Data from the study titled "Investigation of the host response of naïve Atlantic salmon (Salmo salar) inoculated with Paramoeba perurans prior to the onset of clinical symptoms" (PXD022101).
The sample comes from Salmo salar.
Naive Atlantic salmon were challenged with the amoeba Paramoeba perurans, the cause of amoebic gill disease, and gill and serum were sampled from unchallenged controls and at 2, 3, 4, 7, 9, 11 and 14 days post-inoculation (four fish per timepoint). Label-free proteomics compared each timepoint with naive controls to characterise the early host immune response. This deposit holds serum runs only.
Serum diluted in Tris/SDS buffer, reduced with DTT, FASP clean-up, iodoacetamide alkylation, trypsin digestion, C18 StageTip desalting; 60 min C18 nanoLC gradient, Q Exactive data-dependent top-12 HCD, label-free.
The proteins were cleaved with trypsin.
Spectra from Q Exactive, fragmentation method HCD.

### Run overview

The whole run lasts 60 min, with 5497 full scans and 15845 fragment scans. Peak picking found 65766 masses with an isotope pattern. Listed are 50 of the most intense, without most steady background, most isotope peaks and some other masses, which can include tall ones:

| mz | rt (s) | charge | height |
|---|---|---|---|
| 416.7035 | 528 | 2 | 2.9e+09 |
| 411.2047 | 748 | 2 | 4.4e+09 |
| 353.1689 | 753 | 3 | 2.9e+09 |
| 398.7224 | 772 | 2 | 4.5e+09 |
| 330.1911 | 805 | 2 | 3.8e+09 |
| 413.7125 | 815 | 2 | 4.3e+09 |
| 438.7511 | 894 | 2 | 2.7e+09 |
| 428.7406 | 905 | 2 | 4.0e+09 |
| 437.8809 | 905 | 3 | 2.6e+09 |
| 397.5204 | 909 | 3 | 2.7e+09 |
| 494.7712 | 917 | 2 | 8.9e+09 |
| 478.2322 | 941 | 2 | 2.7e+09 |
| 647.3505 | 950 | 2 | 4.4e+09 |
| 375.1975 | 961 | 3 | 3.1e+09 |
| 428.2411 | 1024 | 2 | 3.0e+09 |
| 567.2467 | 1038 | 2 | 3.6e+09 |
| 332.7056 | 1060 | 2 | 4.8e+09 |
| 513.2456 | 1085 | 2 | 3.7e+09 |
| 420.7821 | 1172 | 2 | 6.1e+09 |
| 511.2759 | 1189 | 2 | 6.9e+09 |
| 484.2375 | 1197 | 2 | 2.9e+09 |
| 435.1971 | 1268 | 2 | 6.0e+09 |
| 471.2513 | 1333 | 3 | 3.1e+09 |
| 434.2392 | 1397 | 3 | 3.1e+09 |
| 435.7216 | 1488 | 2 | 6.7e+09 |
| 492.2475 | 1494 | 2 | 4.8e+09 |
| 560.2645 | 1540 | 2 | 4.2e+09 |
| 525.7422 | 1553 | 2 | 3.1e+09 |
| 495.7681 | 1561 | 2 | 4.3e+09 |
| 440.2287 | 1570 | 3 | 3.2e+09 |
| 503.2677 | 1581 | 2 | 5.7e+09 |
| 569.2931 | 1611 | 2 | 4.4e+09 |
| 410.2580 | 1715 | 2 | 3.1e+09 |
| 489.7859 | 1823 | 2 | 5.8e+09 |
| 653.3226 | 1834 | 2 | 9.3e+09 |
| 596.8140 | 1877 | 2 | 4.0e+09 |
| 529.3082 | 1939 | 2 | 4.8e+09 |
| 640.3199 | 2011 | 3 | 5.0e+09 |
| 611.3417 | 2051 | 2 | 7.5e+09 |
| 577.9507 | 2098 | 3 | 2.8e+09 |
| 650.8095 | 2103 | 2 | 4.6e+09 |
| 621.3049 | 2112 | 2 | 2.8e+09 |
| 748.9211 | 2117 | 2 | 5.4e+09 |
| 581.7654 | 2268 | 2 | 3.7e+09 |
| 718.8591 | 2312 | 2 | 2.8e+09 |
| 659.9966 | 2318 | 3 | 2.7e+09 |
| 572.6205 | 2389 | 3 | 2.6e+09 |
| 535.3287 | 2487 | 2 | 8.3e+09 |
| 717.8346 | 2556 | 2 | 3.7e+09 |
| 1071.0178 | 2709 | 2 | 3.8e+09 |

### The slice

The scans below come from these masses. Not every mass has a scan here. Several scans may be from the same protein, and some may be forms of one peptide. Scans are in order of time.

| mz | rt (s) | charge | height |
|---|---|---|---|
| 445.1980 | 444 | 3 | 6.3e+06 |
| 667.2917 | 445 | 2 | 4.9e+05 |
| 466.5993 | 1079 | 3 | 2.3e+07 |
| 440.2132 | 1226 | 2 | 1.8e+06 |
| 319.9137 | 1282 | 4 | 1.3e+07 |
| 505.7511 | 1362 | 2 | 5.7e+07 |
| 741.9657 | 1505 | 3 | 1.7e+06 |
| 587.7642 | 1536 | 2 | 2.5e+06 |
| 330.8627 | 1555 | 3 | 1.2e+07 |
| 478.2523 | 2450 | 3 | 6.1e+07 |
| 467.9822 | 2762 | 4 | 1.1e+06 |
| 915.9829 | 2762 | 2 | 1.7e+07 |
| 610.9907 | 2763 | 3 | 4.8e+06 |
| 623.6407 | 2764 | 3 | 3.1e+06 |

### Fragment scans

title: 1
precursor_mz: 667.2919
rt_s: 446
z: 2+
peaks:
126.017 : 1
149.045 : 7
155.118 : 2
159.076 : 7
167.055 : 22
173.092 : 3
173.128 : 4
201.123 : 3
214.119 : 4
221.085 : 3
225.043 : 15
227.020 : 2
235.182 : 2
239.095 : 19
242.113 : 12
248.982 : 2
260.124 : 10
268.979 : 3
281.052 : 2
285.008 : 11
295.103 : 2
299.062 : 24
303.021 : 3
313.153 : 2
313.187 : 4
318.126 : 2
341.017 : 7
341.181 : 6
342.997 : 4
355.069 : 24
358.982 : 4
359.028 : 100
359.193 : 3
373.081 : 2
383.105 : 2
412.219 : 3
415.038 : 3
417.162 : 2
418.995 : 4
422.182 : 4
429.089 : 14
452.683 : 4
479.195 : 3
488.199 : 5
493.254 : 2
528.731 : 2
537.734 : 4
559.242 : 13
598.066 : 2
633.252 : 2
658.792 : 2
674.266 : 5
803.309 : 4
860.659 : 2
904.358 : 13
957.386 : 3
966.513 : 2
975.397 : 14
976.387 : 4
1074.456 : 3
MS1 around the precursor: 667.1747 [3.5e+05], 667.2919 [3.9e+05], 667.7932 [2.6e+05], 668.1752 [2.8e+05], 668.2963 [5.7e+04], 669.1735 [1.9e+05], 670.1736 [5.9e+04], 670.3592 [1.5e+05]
Fragment assignments:
y8: 975.40
y7: 904.36
y4: 559.24
b3-H2O: 242.11
b3: 260.12
b2: 159.08
b4-H2O: 341.18
y8++: 488.20
y5: 674.27
y9++: 537.73
y3: 422.18
y7++: 452.68
y6: 803.31
y8-H2O++: 479.20
y9: 1074.46
b4: 359.19
y8-H2O: 957.39
b5-H2O: 412.22
y9-H2O++: 528.73
internal-ATED: 417.16
y2-NH3: 318.13
Peptide call: TGTVATEDHSC[+57.0215]R (high)
Protein: Alpha-2-antiplasmin-like (LOC106603572, A0A1S3RM62)

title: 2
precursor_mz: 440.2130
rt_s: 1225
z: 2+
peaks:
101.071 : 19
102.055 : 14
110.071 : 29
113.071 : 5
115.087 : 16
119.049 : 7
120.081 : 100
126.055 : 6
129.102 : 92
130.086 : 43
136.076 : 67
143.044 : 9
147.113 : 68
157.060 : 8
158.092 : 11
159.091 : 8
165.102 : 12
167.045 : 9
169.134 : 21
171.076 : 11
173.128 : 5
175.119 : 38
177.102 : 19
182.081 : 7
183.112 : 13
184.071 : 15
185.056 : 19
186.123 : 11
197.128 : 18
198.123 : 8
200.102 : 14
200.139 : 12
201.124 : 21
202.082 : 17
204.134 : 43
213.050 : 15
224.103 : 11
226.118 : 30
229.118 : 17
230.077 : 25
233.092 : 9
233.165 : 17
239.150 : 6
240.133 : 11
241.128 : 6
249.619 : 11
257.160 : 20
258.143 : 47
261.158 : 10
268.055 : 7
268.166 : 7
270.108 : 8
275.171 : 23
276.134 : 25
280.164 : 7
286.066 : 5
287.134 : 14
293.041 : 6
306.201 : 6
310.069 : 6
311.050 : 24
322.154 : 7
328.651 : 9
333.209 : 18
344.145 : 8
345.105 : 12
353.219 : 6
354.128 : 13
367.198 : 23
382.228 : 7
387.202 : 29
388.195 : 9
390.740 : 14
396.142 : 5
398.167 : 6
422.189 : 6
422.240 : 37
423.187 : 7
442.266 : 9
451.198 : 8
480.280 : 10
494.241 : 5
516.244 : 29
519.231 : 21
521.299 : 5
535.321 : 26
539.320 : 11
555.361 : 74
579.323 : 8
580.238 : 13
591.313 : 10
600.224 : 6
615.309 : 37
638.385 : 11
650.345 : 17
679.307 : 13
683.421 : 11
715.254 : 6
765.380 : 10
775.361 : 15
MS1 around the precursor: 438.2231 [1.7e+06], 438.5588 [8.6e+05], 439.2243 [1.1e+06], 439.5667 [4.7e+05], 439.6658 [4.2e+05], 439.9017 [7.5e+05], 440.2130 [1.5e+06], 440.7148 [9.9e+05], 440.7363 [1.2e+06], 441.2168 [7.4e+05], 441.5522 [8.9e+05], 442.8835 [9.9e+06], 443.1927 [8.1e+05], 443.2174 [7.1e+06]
Fragment assignments:
F immonium: 120.08
y1-H2O: 129.10
y1: 147.11
y2-NH3: 258.14
y1-NH3: 130.09
y3: 422.24
y4: 535.32
b2: 230.08
y2: 275.17
y2-H2O: 257.16
Q immonium: 101.07
a2: 202.08
y5: 650.35
b2-NH3: 213.05
b3: 345.11
y6: 765.38
internal-DDL: 344.15
y4++: 268.17
Peptide call: NDDLFQK (high)
Protein: Transforming growth factor-beta-induced protein ig-h3 (tgfbi, A0ABM3ERV6)

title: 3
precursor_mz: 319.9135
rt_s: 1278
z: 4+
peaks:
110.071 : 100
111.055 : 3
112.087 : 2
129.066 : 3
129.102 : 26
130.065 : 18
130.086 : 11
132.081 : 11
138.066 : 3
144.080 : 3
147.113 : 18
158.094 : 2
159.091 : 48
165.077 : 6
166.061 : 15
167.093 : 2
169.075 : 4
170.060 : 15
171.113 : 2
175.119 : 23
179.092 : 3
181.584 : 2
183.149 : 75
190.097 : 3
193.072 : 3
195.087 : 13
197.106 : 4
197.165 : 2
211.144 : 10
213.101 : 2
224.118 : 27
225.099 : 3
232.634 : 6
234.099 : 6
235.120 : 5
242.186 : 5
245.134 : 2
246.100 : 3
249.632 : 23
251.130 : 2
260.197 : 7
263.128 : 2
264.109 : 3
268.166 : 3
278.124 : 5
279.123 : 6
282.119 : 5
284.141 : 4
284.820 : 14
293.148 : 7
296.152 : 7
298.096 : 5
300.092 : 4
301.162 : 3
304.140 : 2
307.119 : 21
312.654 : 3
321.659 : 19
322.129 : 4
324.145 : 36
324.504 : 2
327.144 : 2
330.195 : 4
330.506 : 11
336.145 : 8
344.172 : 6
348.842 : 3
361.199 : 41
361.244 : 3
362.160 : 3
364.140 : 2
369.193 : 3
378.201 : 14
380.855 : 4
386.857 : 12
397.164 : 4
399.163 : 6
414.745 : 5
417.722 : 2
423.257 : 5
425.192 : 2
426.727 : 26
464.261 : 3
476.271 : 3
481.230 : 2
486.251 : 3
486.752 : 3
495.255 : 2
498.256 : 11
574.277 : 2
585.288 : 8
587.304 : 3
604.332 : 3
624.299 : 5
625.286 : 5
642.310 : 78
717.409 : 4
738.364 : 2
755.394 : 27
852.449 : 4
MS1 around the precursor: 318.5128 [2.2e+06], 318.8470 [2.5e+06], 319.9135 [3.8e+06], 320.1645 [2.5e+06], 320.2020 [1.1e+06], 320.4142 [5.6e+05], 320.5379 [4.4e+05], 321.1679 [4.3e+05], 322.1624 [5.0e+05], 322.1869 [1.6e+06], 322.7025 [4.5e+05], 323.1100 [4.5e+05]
Fragment assignments:
b7: 642.31
b8: 755.39
y1: 175.12
b5: 498.26
b6: 585.29
b7-H2O: 624.30
y1-NH3: 158.09
y8-NH3++: 425.19
R-NH3 immonium: 112.09
Peptide call: LEPASSGLMDTR (medium)
Protein: receptor protein-tyrosine kinase (epha2b, A0A1S3LIT1), if the peptide is right

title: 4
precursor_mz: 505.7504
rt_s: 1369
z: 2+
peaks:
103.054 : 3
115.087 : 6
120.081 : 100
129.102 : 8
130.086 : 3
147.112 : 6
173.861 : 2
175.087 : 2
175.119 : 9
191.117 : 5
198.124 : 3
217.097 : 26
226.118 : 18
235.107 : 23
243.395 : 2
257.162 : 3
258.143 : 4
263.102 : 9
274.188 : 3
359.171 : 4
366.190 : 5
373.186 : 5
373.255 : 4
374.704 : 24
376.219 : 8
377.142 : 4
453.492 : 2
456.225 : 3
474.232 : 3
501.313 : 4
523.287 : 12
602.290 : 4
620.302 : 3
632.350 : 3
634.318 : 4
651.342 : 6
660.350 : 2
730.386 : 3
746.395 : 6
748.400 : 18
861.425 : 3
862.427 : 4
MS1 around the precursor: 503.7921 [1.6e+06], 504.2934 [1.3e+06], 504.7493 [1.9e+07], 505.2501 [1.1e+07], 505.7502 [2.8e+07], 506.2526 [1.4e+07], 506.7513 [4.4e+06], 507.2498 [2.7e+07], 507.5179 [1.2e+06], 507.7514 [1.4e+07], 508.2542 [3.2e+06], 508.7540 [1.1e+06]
Fragment assignments:
F immonium: 120.08
y6++: 374.70
a2: 235.11
internal-PQ: 226.12
y6: 748.40
y4: 523.29
b2: 263.10
y3: 376.22
y1-H2O: 129.10
y1: 147.11
y5: 651.34
y6-NH3++: 366.19
internal-PQF: 373.19
internal-PQFTQ: 602.29
y2-NH3: 258.14
y5-NH3: 634.32
y2-H2O: 257.16
y1-NH3: 130.09
internal-PQFT: 474.23
y6-H2O: 730.39
internal-PQ-CO: 198.12
Peptide call: FDPQFTQK (high)
Protein: Alpha-2-antiplasmin-like (LOC106603572, A0A1S3RM62)

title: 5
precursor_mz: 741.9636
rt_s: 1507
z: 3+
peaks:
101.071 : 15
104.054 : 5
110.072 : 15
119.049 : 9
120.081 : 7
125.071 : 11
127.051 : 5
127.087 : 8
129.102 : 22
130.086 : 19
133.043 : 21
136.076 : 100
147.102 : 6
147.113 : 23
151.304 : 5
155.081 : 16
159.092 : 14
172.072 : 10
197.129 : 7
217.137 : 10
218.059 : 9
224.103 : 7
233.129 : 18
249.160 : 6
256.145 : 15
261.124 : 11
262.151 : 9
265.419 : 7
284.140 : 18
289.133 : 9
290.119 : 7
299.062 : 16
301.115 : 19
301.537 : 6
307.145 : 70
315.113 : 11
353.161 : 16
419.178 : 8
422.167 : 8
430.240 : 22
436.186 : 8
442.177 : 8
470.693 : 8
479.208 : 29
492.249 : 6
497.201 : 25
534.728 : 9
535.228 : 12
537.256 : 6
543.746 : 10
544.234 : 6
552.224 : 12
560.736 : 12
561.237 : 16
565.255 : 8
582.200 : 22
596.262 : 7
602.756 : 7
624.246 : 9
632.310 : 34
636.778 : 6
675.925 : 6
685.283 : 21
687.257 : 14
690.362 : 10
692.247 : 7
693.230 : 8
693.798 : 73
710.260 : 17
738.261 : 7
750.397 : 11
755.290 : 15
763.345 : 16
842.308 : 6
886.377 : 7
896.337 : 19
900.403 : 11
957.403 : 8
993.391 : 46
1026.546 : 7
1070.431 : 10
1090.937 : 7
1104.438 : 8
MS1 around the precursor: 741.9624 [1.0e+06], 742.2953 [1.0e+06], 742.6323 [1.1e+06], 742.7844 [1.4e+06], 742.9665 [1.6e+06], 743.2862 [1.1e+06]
Fragment assignments:
Y immonium: 136.08
y2: 307.15
y7: 993.39
y7++: 497.20
y1: 147.11
y4: 582.20
y1-H2O: 129.10
C(cam) immonium: 133.04
y6: 896.34
y1-NH3: 130.09
a2: 233.13
y5: 710.26
y8++: 561.24
Q immonium: 101.07
H immonium: 110.07
internal-PWQC[+57.0215]D: 687.26
W immonium: 159.09
b10++: 552.22
internal-PGC[+57.0215]: 315.11
b2: 261.12
y2-H2O: 289.13
internal-PGC[+57.0215]LH: 565.26
y3: 422.17
y8-NH3: 1104.44
y5-NH3: 693.23
y5-H2O: 692.25
y2-NH3: 290.12
b8: 886.38
Peptide call: YPGC[+57.0215]LHGTC[+57.0215]GQPWQC[+57.0215]DC[+57.0215]K (high)
Protein: Delta-like protein (LOC106580764, A0A1S3NQZ3)

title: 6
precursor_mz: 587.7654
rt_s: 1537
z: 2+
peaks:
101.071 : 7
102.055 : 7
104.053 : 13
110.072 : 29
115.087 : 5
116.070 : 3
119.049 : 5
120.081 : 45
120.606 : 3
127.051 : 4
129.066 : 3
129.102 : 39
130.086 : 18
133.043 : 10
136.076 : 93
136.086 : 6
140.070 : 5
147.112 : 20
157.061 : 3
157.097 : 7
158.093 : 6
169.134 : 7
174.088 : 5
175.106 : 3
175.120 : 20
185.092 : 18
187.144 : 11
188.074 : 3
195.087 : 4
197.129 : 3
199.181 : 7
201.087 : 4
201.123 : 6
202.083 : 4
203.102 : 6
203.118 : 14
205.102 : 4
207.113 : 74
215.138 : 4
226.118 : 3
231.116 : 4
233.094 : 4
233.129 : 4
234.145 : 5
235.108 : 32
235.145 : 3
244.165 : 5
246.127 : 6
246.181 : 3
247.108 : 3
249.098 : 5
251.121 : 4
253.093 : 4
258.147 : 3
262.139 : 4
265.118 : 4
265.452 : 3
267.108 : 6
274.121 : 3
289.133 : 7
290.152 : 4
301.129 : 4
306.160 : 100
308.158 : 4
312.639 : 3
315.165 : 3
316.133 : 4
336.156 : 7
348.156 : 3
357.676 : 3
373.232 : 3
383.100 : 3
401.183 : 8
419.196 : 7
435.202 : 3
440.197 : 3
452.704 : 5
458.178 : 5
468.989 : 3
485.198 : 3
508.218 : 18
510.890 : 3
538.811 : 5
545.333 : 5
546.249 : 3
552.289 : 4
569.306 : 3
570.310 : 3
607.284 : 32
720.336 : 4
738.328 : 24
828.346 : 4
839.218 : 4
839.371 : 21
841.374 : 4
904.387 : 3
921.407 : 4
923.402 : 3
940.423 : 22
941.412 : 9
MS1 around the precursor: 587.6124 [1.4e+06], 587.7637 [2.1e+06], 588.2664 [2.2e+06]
Fragment assignments:
y2: 306.16
Y immonium: 136.08
a2: 207.11
b2: 235.11
y5: 607.28
y6: 738.33
y8: 940.42
y7: 839.37
y1: 175.12
internal-TT-H2O: 185.09
y4: 508.22
M immonium: 104.05
b3: 336.16
y2-NH3: 289.13
b4-H2O: 419.20
y1-NH3: 158.09
internal-TT: 203.10
a3: 308.16
internal-TM-CO: 205.10
internal-YT: 265.12
internal-TM: 233.09
internal-MV: 231.12
internal-TT-CO: 175.11
y8-NH3: 923.40
internal-YT-H2O: 247.11
Peptide call: AYTTMVSDMR (high)
Protein: Carboxylic ester hydrolase (PNBA, B5X1V4)

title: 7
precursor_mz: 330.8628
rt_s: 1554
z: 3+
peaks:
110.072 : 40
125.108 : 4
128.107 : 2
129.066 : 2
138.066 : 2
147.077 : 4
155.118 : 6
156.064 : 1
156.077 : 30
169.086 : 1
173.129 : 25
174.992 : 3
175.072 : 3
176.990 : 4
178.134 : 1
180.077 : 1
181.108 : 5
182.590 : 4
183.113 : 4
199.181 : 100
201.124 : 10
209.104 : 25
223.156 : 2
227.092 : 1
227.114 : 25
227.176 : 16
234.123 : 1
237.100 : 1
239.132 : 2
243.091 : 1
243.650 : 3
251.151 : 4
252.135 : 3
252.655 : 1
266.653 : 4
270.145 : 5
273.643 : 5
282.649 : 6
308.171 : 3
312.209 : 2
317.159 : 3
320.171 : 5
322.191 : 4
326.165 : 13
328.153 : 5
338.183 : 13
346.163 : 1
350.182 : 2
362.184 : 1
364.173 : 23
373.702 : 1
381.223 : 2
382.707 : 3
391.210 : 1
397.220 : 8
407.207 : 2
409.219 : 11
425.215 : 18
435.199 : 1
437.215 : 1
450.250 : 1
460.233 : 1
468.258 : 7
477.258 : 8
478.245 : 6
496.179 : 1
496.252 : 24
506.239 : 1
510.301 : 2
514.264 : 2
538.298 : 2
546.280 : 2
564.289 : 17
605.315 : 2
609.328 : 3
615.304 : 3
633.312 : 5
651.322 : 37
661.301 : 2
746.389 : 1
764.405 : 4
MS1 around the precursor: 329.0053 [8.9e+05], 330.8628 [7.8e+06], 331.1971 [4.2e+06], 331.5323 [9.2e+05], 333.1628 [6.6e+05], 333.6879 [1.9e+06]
Fragment assignments:
a2: 199.18
H immonium: 110.07
y6: 651.32
y1: 156.08
y2: 227.11
internal-LS-CO: 173.13
y2-H2O: 209.10
y3: 364.17
internal-SSLH: 425.22
y5: 564.29
b2: 227.18
y6++: 326.17
internal-SLH: 338.18
internal-SLHA: 409.22
internal-LS: 201.12
y4: 477.26
y5++: 282.65
y5-H2O++: 273.64
internal-SLH-H2O: 320.17
y6-H2O: 633.31
internal-LHA: 322.19
y7: 764.41
internal-LS-H2O: 183.11
internal-LH: 251.15
internal-SS-CO: 147.08
y3++: 182.59
y6-H2O++: 317.16
internal-SS: 175.07
y7++: 382.71
y4++: 239.13
y1-H2O: 138.07
internal-LH-CO: 223.16
y5-H2O: 546.28
y7-H2O++: 373.70
y3-H2O: 346.16
y7-H2O: 746.39
Peptide call: LLLSSLHAH (high)
Protein: Alpha-2-antiplasmin-like (LOC106603572, A0A1S3RM62)

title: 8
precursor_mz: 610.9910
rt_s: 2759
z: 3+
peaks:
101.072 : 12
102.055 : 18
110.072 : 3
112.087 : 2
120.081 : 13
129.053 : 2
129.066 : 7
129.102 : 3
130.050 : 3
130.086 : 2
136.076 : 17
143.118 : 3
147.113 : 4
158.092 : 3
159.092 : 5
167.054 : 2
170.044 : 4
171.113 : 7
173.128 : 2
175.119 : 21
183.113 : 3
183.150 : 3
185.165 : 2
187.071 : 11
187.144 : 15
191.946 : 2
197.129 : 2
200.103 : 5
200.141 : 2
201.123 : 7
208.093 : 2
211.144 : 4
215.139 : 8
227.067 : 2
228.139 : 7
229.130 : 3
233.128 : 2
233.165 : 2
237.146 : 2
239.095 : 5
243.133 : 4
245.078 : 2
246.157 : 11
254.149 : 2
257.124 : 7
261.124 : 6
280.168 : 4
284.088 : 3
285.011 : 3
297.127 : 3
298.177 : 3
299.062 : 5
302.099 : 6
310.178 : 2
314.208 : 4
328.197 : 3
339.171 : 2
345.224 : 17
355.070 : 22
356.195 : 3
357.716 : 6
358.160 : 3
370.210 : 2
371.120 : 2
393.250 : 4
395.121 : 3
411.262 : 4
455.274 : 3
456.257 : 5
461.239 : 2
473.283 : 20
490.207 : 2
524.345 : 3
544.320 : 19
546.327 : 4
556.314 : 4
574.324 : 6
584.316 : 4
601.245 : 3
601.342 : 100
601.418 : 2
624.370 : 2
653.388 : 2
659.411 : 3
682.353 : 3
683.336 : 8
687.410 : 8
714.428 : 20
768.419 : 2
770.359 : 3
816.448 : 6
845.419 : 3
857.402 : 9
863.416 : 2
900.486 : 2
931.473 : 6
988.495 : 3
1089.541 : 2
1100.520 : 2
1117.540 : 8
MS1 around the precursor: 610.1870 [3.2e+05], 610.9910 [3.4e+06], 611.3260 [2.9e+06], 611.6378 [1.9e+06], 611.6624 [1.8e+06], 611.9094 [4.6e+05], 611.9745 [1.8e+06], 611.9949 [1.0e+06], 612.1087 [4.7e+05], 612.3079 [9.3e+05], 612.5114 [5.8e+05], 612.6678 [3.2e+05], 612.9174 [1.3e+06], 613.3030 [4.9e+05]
Fragment assignments:
y6: 601.34
y1: 175.12
y7: 714.43
y4: 473.28
y5: 544.32
E immonium: 102.06
Y immonium: 136.08
y3: 345.22
Q immonium: 101.07
internal-GE: 187.07
y2: 246.16
b6: 687.41
b10: 1117.54
internal-LE-CO: 215.14
internal-GAQ: 257.12
internal-GA: 129.07
internal-LG: 171.11
internal-LS: 201.12
b8: 931.47
b7: 816.45
y7++: 357.72
internal-EDG: 302.10
b5: 574.32
b2: 261.12
internal-AQ: 200.10
y4-NH3: 456.26
internal-PLSL: 411.26
internal-PL: 211.14
internal-LSL: 314.21
internal-PLS-H2O: 280.17
internal-LE: 243.13
a5: 546.33
y6-NH3: 584.32
b5-H2O: 556.31
b9: 988.50
internal-LG-CO: 143.12
internal-PL-CO: 183.15
internal-EDG-H2O: 284.09
y3-NH3: 328.20
b3-H2O: 356.20
internal-PLSLL: 524.35
y1-NH3: 158.09
internal-PLS: 298.18
y4-H2O: 455.27
internal-LED: 358.16
a6: 659.41
internal-LS-H2O: 183.11
y2-NH3: 229.13
y4++: 237.15
y9: 900.49
internal-PLSLLE: 653.39
internal-ED: 245.08
a10: 1089.54
internal-ED-H2O: 227.07
a2: 233.13
internal-LS-CO: 173.13
b4: 461.24
internal-LGAQ: 370.21
R-NH3 immonium: 112.09
Peptide call: YPLSLLEDGELGAQVAR (high)
Protein: Alpha-2-antiplasmin-like (LOC106603572, A0A1S3RM62)

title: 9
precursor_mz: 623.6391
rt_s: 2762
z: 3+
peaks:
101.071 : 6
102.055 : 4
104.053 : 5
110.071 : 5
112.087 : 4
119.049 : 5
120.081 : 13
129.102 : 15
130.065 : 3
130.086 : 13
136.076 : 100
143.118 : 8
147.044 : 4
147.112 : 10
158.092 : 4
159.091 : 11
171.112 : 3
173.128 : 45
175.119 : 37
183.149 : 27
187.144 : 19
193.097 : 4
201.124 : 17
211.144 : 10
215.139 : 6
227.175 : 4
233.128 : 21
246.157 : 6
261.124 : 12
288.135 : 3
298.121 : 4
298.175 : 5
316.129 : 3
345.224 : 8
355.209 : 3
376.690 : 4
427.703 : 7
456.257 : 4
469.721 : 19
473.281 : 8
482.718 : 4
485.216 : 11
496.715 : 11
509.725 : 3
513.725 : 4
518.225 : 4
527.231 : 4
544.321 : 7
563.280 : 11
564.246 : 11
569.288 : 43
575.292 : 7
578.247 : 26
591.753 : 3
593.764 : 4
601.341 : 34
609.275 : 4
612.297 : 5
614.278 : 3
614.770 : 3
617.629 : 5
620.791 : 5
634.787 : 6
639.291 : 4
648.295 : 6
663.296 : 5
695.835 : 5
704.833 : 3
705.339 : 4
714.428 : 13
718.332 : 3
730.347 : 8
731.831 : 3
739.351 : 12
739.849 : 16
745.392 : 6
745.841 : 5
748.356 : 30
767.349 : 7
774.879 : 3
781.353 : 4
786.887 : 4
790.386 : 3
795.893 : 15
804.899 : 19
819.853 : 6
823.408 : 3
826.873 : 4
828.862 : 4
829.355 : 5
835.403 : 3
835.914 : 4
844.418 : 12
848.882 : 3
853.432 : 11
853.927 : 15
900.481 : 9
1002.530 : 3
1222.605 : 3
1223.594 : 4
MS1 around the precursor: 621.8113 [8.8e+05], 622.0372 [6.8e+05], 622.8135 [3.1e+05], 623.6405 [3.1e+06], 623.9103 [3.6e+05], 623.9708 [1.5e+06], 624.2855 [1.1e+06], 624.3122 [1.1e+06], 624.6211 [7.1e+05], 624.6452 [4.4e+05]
Relative to scan 8, this peptide measures about 37.94 Da heavier. Recurring here: that scan's y1, y2, y3, y4, y5, y6, y7 and y9.
Fragment assignments:
Y immonium: 136.08
internal-LS-CO: 173.13
y16+++: 569.29
y1: 175.12
y6: 601.34
y14++: 748.36
internal-PL-CO: 183.15
a2: 233.13
y15++: 804.90
internal-LS: 201.12
y14-NH3++: 739.85
y16++ isotope: 853.93
y15-H2O++: 795.89
y7: 714.43
y14-H2O++: 739.35
y16-H2O++: 844.42
b2: 261.12
y16++: 853.43
internal-PL: 211.14
y9: 900.48
y4: 473.28
y3: 345.22
internal-LG-CO: 143.12
y5: 544.32
y12++: 648.30
Q immonium: 101.07
y2: 246.16
y13-H2O++: 695.84
internal-PLS: 298.18
precursor-H2O+++: 617.63
y4-NH3: 456.26
y10++: 527.23
y1-NH3: 158.09
y10-H2O++: 518.23
E immonium: 102.06
y12-H2O++: 639.29
y13++ isotope: 705.34
R-NH3 immonium: 112.09
internal-LL: 227.18
y11++: 591.75
y13++: 704.83
internal-LG: 171.11
Peptide call: YPLSLLEDGELGAQVAR, carrying a calcium ion in place of two protons (+37.947 Da) at an undetermined site (fairly high)
Protein: Alpha-2-antiplasmin-like (LOC106603572, A0A1S3RM62)

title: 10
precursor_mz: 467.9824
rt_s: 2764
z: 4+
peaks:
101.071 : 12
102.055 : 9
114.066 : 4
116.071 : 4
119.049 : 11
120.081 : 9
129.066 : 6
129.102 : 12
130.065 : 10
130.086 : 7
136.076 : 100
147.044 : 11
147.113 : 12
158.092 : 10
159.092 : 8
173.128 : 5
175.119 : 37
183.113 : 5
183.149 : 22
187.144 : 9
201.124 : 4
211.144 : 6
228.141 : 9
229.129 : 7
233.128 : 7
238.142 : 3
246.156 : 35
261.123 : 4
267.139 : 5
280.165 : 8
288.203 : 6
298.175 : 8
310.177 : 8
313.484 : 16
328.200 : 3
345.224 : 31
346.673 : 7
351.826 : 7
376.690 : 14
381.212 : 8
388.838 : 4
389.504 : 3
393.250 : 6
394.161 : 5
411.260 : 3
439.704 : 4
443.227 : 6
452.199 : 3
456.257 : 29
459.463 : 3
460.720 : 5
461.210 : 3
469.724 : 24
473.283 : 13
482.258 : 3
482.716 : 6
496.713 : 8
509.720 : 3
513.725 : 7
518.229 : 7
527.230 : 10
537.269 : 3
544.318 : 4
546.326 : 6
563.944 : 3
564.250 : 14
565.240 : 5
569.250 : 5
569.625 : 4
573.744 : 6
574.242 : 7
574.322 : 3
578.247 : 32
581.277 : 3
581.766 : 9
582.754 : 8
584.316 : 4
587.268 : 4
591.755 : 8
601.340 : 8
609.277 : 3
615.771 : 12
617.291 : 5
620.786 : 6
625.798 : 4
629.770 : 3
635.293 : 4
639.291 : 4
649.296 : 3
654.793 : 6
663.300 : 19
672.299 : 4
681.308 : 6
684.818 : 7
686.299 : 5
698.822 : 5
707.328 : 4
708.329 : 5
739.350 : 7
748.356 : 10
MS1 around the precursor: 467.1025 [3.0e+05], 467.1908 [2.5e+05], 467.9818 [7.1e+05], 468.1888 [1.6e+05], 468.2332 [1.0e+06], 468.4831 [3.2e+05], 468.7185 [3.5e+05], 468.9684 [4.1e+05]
Same neutral mass as scan 9, at another charge and at about the same time. A modification may sit on another residue here, which would move the fragments between the two sites. Recurring here: scan 9's y2, y3, y4, y5, y6, y10++, y11++ and y14++.
Fragment assignments:
Y immonium: 136.08
y1: 175.12
y2: 246.16
y3: 345.22
y4-NH3: 456.26
y9++: 469.72
internal-PL-CO: 183.15
y4: 473.28
Q immonium: 101.07
y10++: 527.23
y1-NH3: 158.09
y14++: 748.36
E immonium: 102.06
y11-H2O++: 582.75
internal-PLS: 298.18
y6: 601.34
internal-PLS-H2O: 280.17
y11++: 591.76
a2: 233.13
y2-NH3: 229.13
y14-H2O++: 739.35
y10-H2O++: 518.23
b4-H2O: 443.23
internal-PL: 211.14
internal-GA: 129.07
a5: 546.33
internal-LS-H2O: 183.11
internal-LS-CO: 173.13
y9-H2O++: 460.72
y6-NH3: 584.32
internal-LS: 201.12
b2: 261.12
y5: 544.32
y12-H2O++: 639.29
internal-PLSL: 411.26
b5: 574.32
y9-NH3++: 461.21
y3-NH3: 328.20
Peptide call: YPLSLLEDGELGAQVAR and a calcium ion in place of two protons (+37.947 Da), position not fixed by the fragments (fairly high)
Protein: Alpha-2-antiplasmin-like (LOC106603572, A0A1S3RM62)

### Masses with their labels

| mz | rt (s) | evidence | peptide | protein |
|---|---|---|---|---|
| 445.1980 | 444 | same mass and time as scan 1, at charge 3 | TGTVATEDHSC[+57.0215]R | Alpha-2-antiplasmin-like (A0A1S3RM62) |
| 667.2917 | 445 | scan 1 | TGTVATEDHSC[+57.0215]R | Alpha-2-antiplasmin-like (A0A1S3RM62) |
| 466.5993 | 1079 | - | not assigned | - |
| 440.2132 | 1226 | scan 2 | NDDLFQK | tgfbi |
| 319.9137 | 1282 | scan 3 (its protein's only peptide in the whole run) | LEPASSGLMDTR (uncertain) | epha2b, if the peptide is right (rests on one peptide) |
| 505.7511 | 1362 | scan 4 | FDPQFTQK | Alpha-2-antiplasmin-like (A0A1S3RM62) |
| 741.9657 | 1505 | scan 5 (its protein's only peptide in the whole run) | YPGC[+57.0215]LHGTC[+57.0215]GQPWQC[+57.0215]DC[+57.0215]K | Delta-like protein (A0A1S3NQZ3) (rests on one peptide) |
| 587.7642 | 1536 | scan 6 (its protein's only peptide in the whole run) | AYTTMVSDMR | PNBA (rests on one peptide) |
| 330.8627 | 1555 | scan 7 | LLLSSLHAH | Alpha-2-antiplasmin-like (A0A1S3RM62) |
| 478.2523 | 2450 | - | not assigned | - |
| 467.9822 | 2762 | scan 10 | YPLSLLEDGELGAQVAR, carrying a calcium ion in place of two protons (+37.947 Da) at an undetermined site | Alpha-2-antiplasmin-like (A0A1S3RM62) |
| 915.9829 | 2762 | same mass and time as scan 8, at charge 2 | YPLSLLEDGELGAQVAR | Alpha-2-antiplasmin-like (A0A1S3RM62) |
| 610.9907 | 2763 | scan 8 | YPLSLLEDGELGAQVAR | Alpha-2-antiplasmin-like (A0A1S3RM62) |
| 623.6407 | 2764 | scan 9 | YPLSLLEDGELGAQVAR + a calcium ion in place of two protons (+37.947 Da) (site open) | Alpha-2-antiplasmin-like (A0A1S3RM62) |

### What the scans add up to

- Scans 1, 4, 7, 8, 9 and 10: 4 peptides of Alpha-2-antiplasmin-like (LOC106603572, A0A1S3RM62). These scans cover residues 22-33, 94-102, 203-210 and 231-247 of its 501 residues.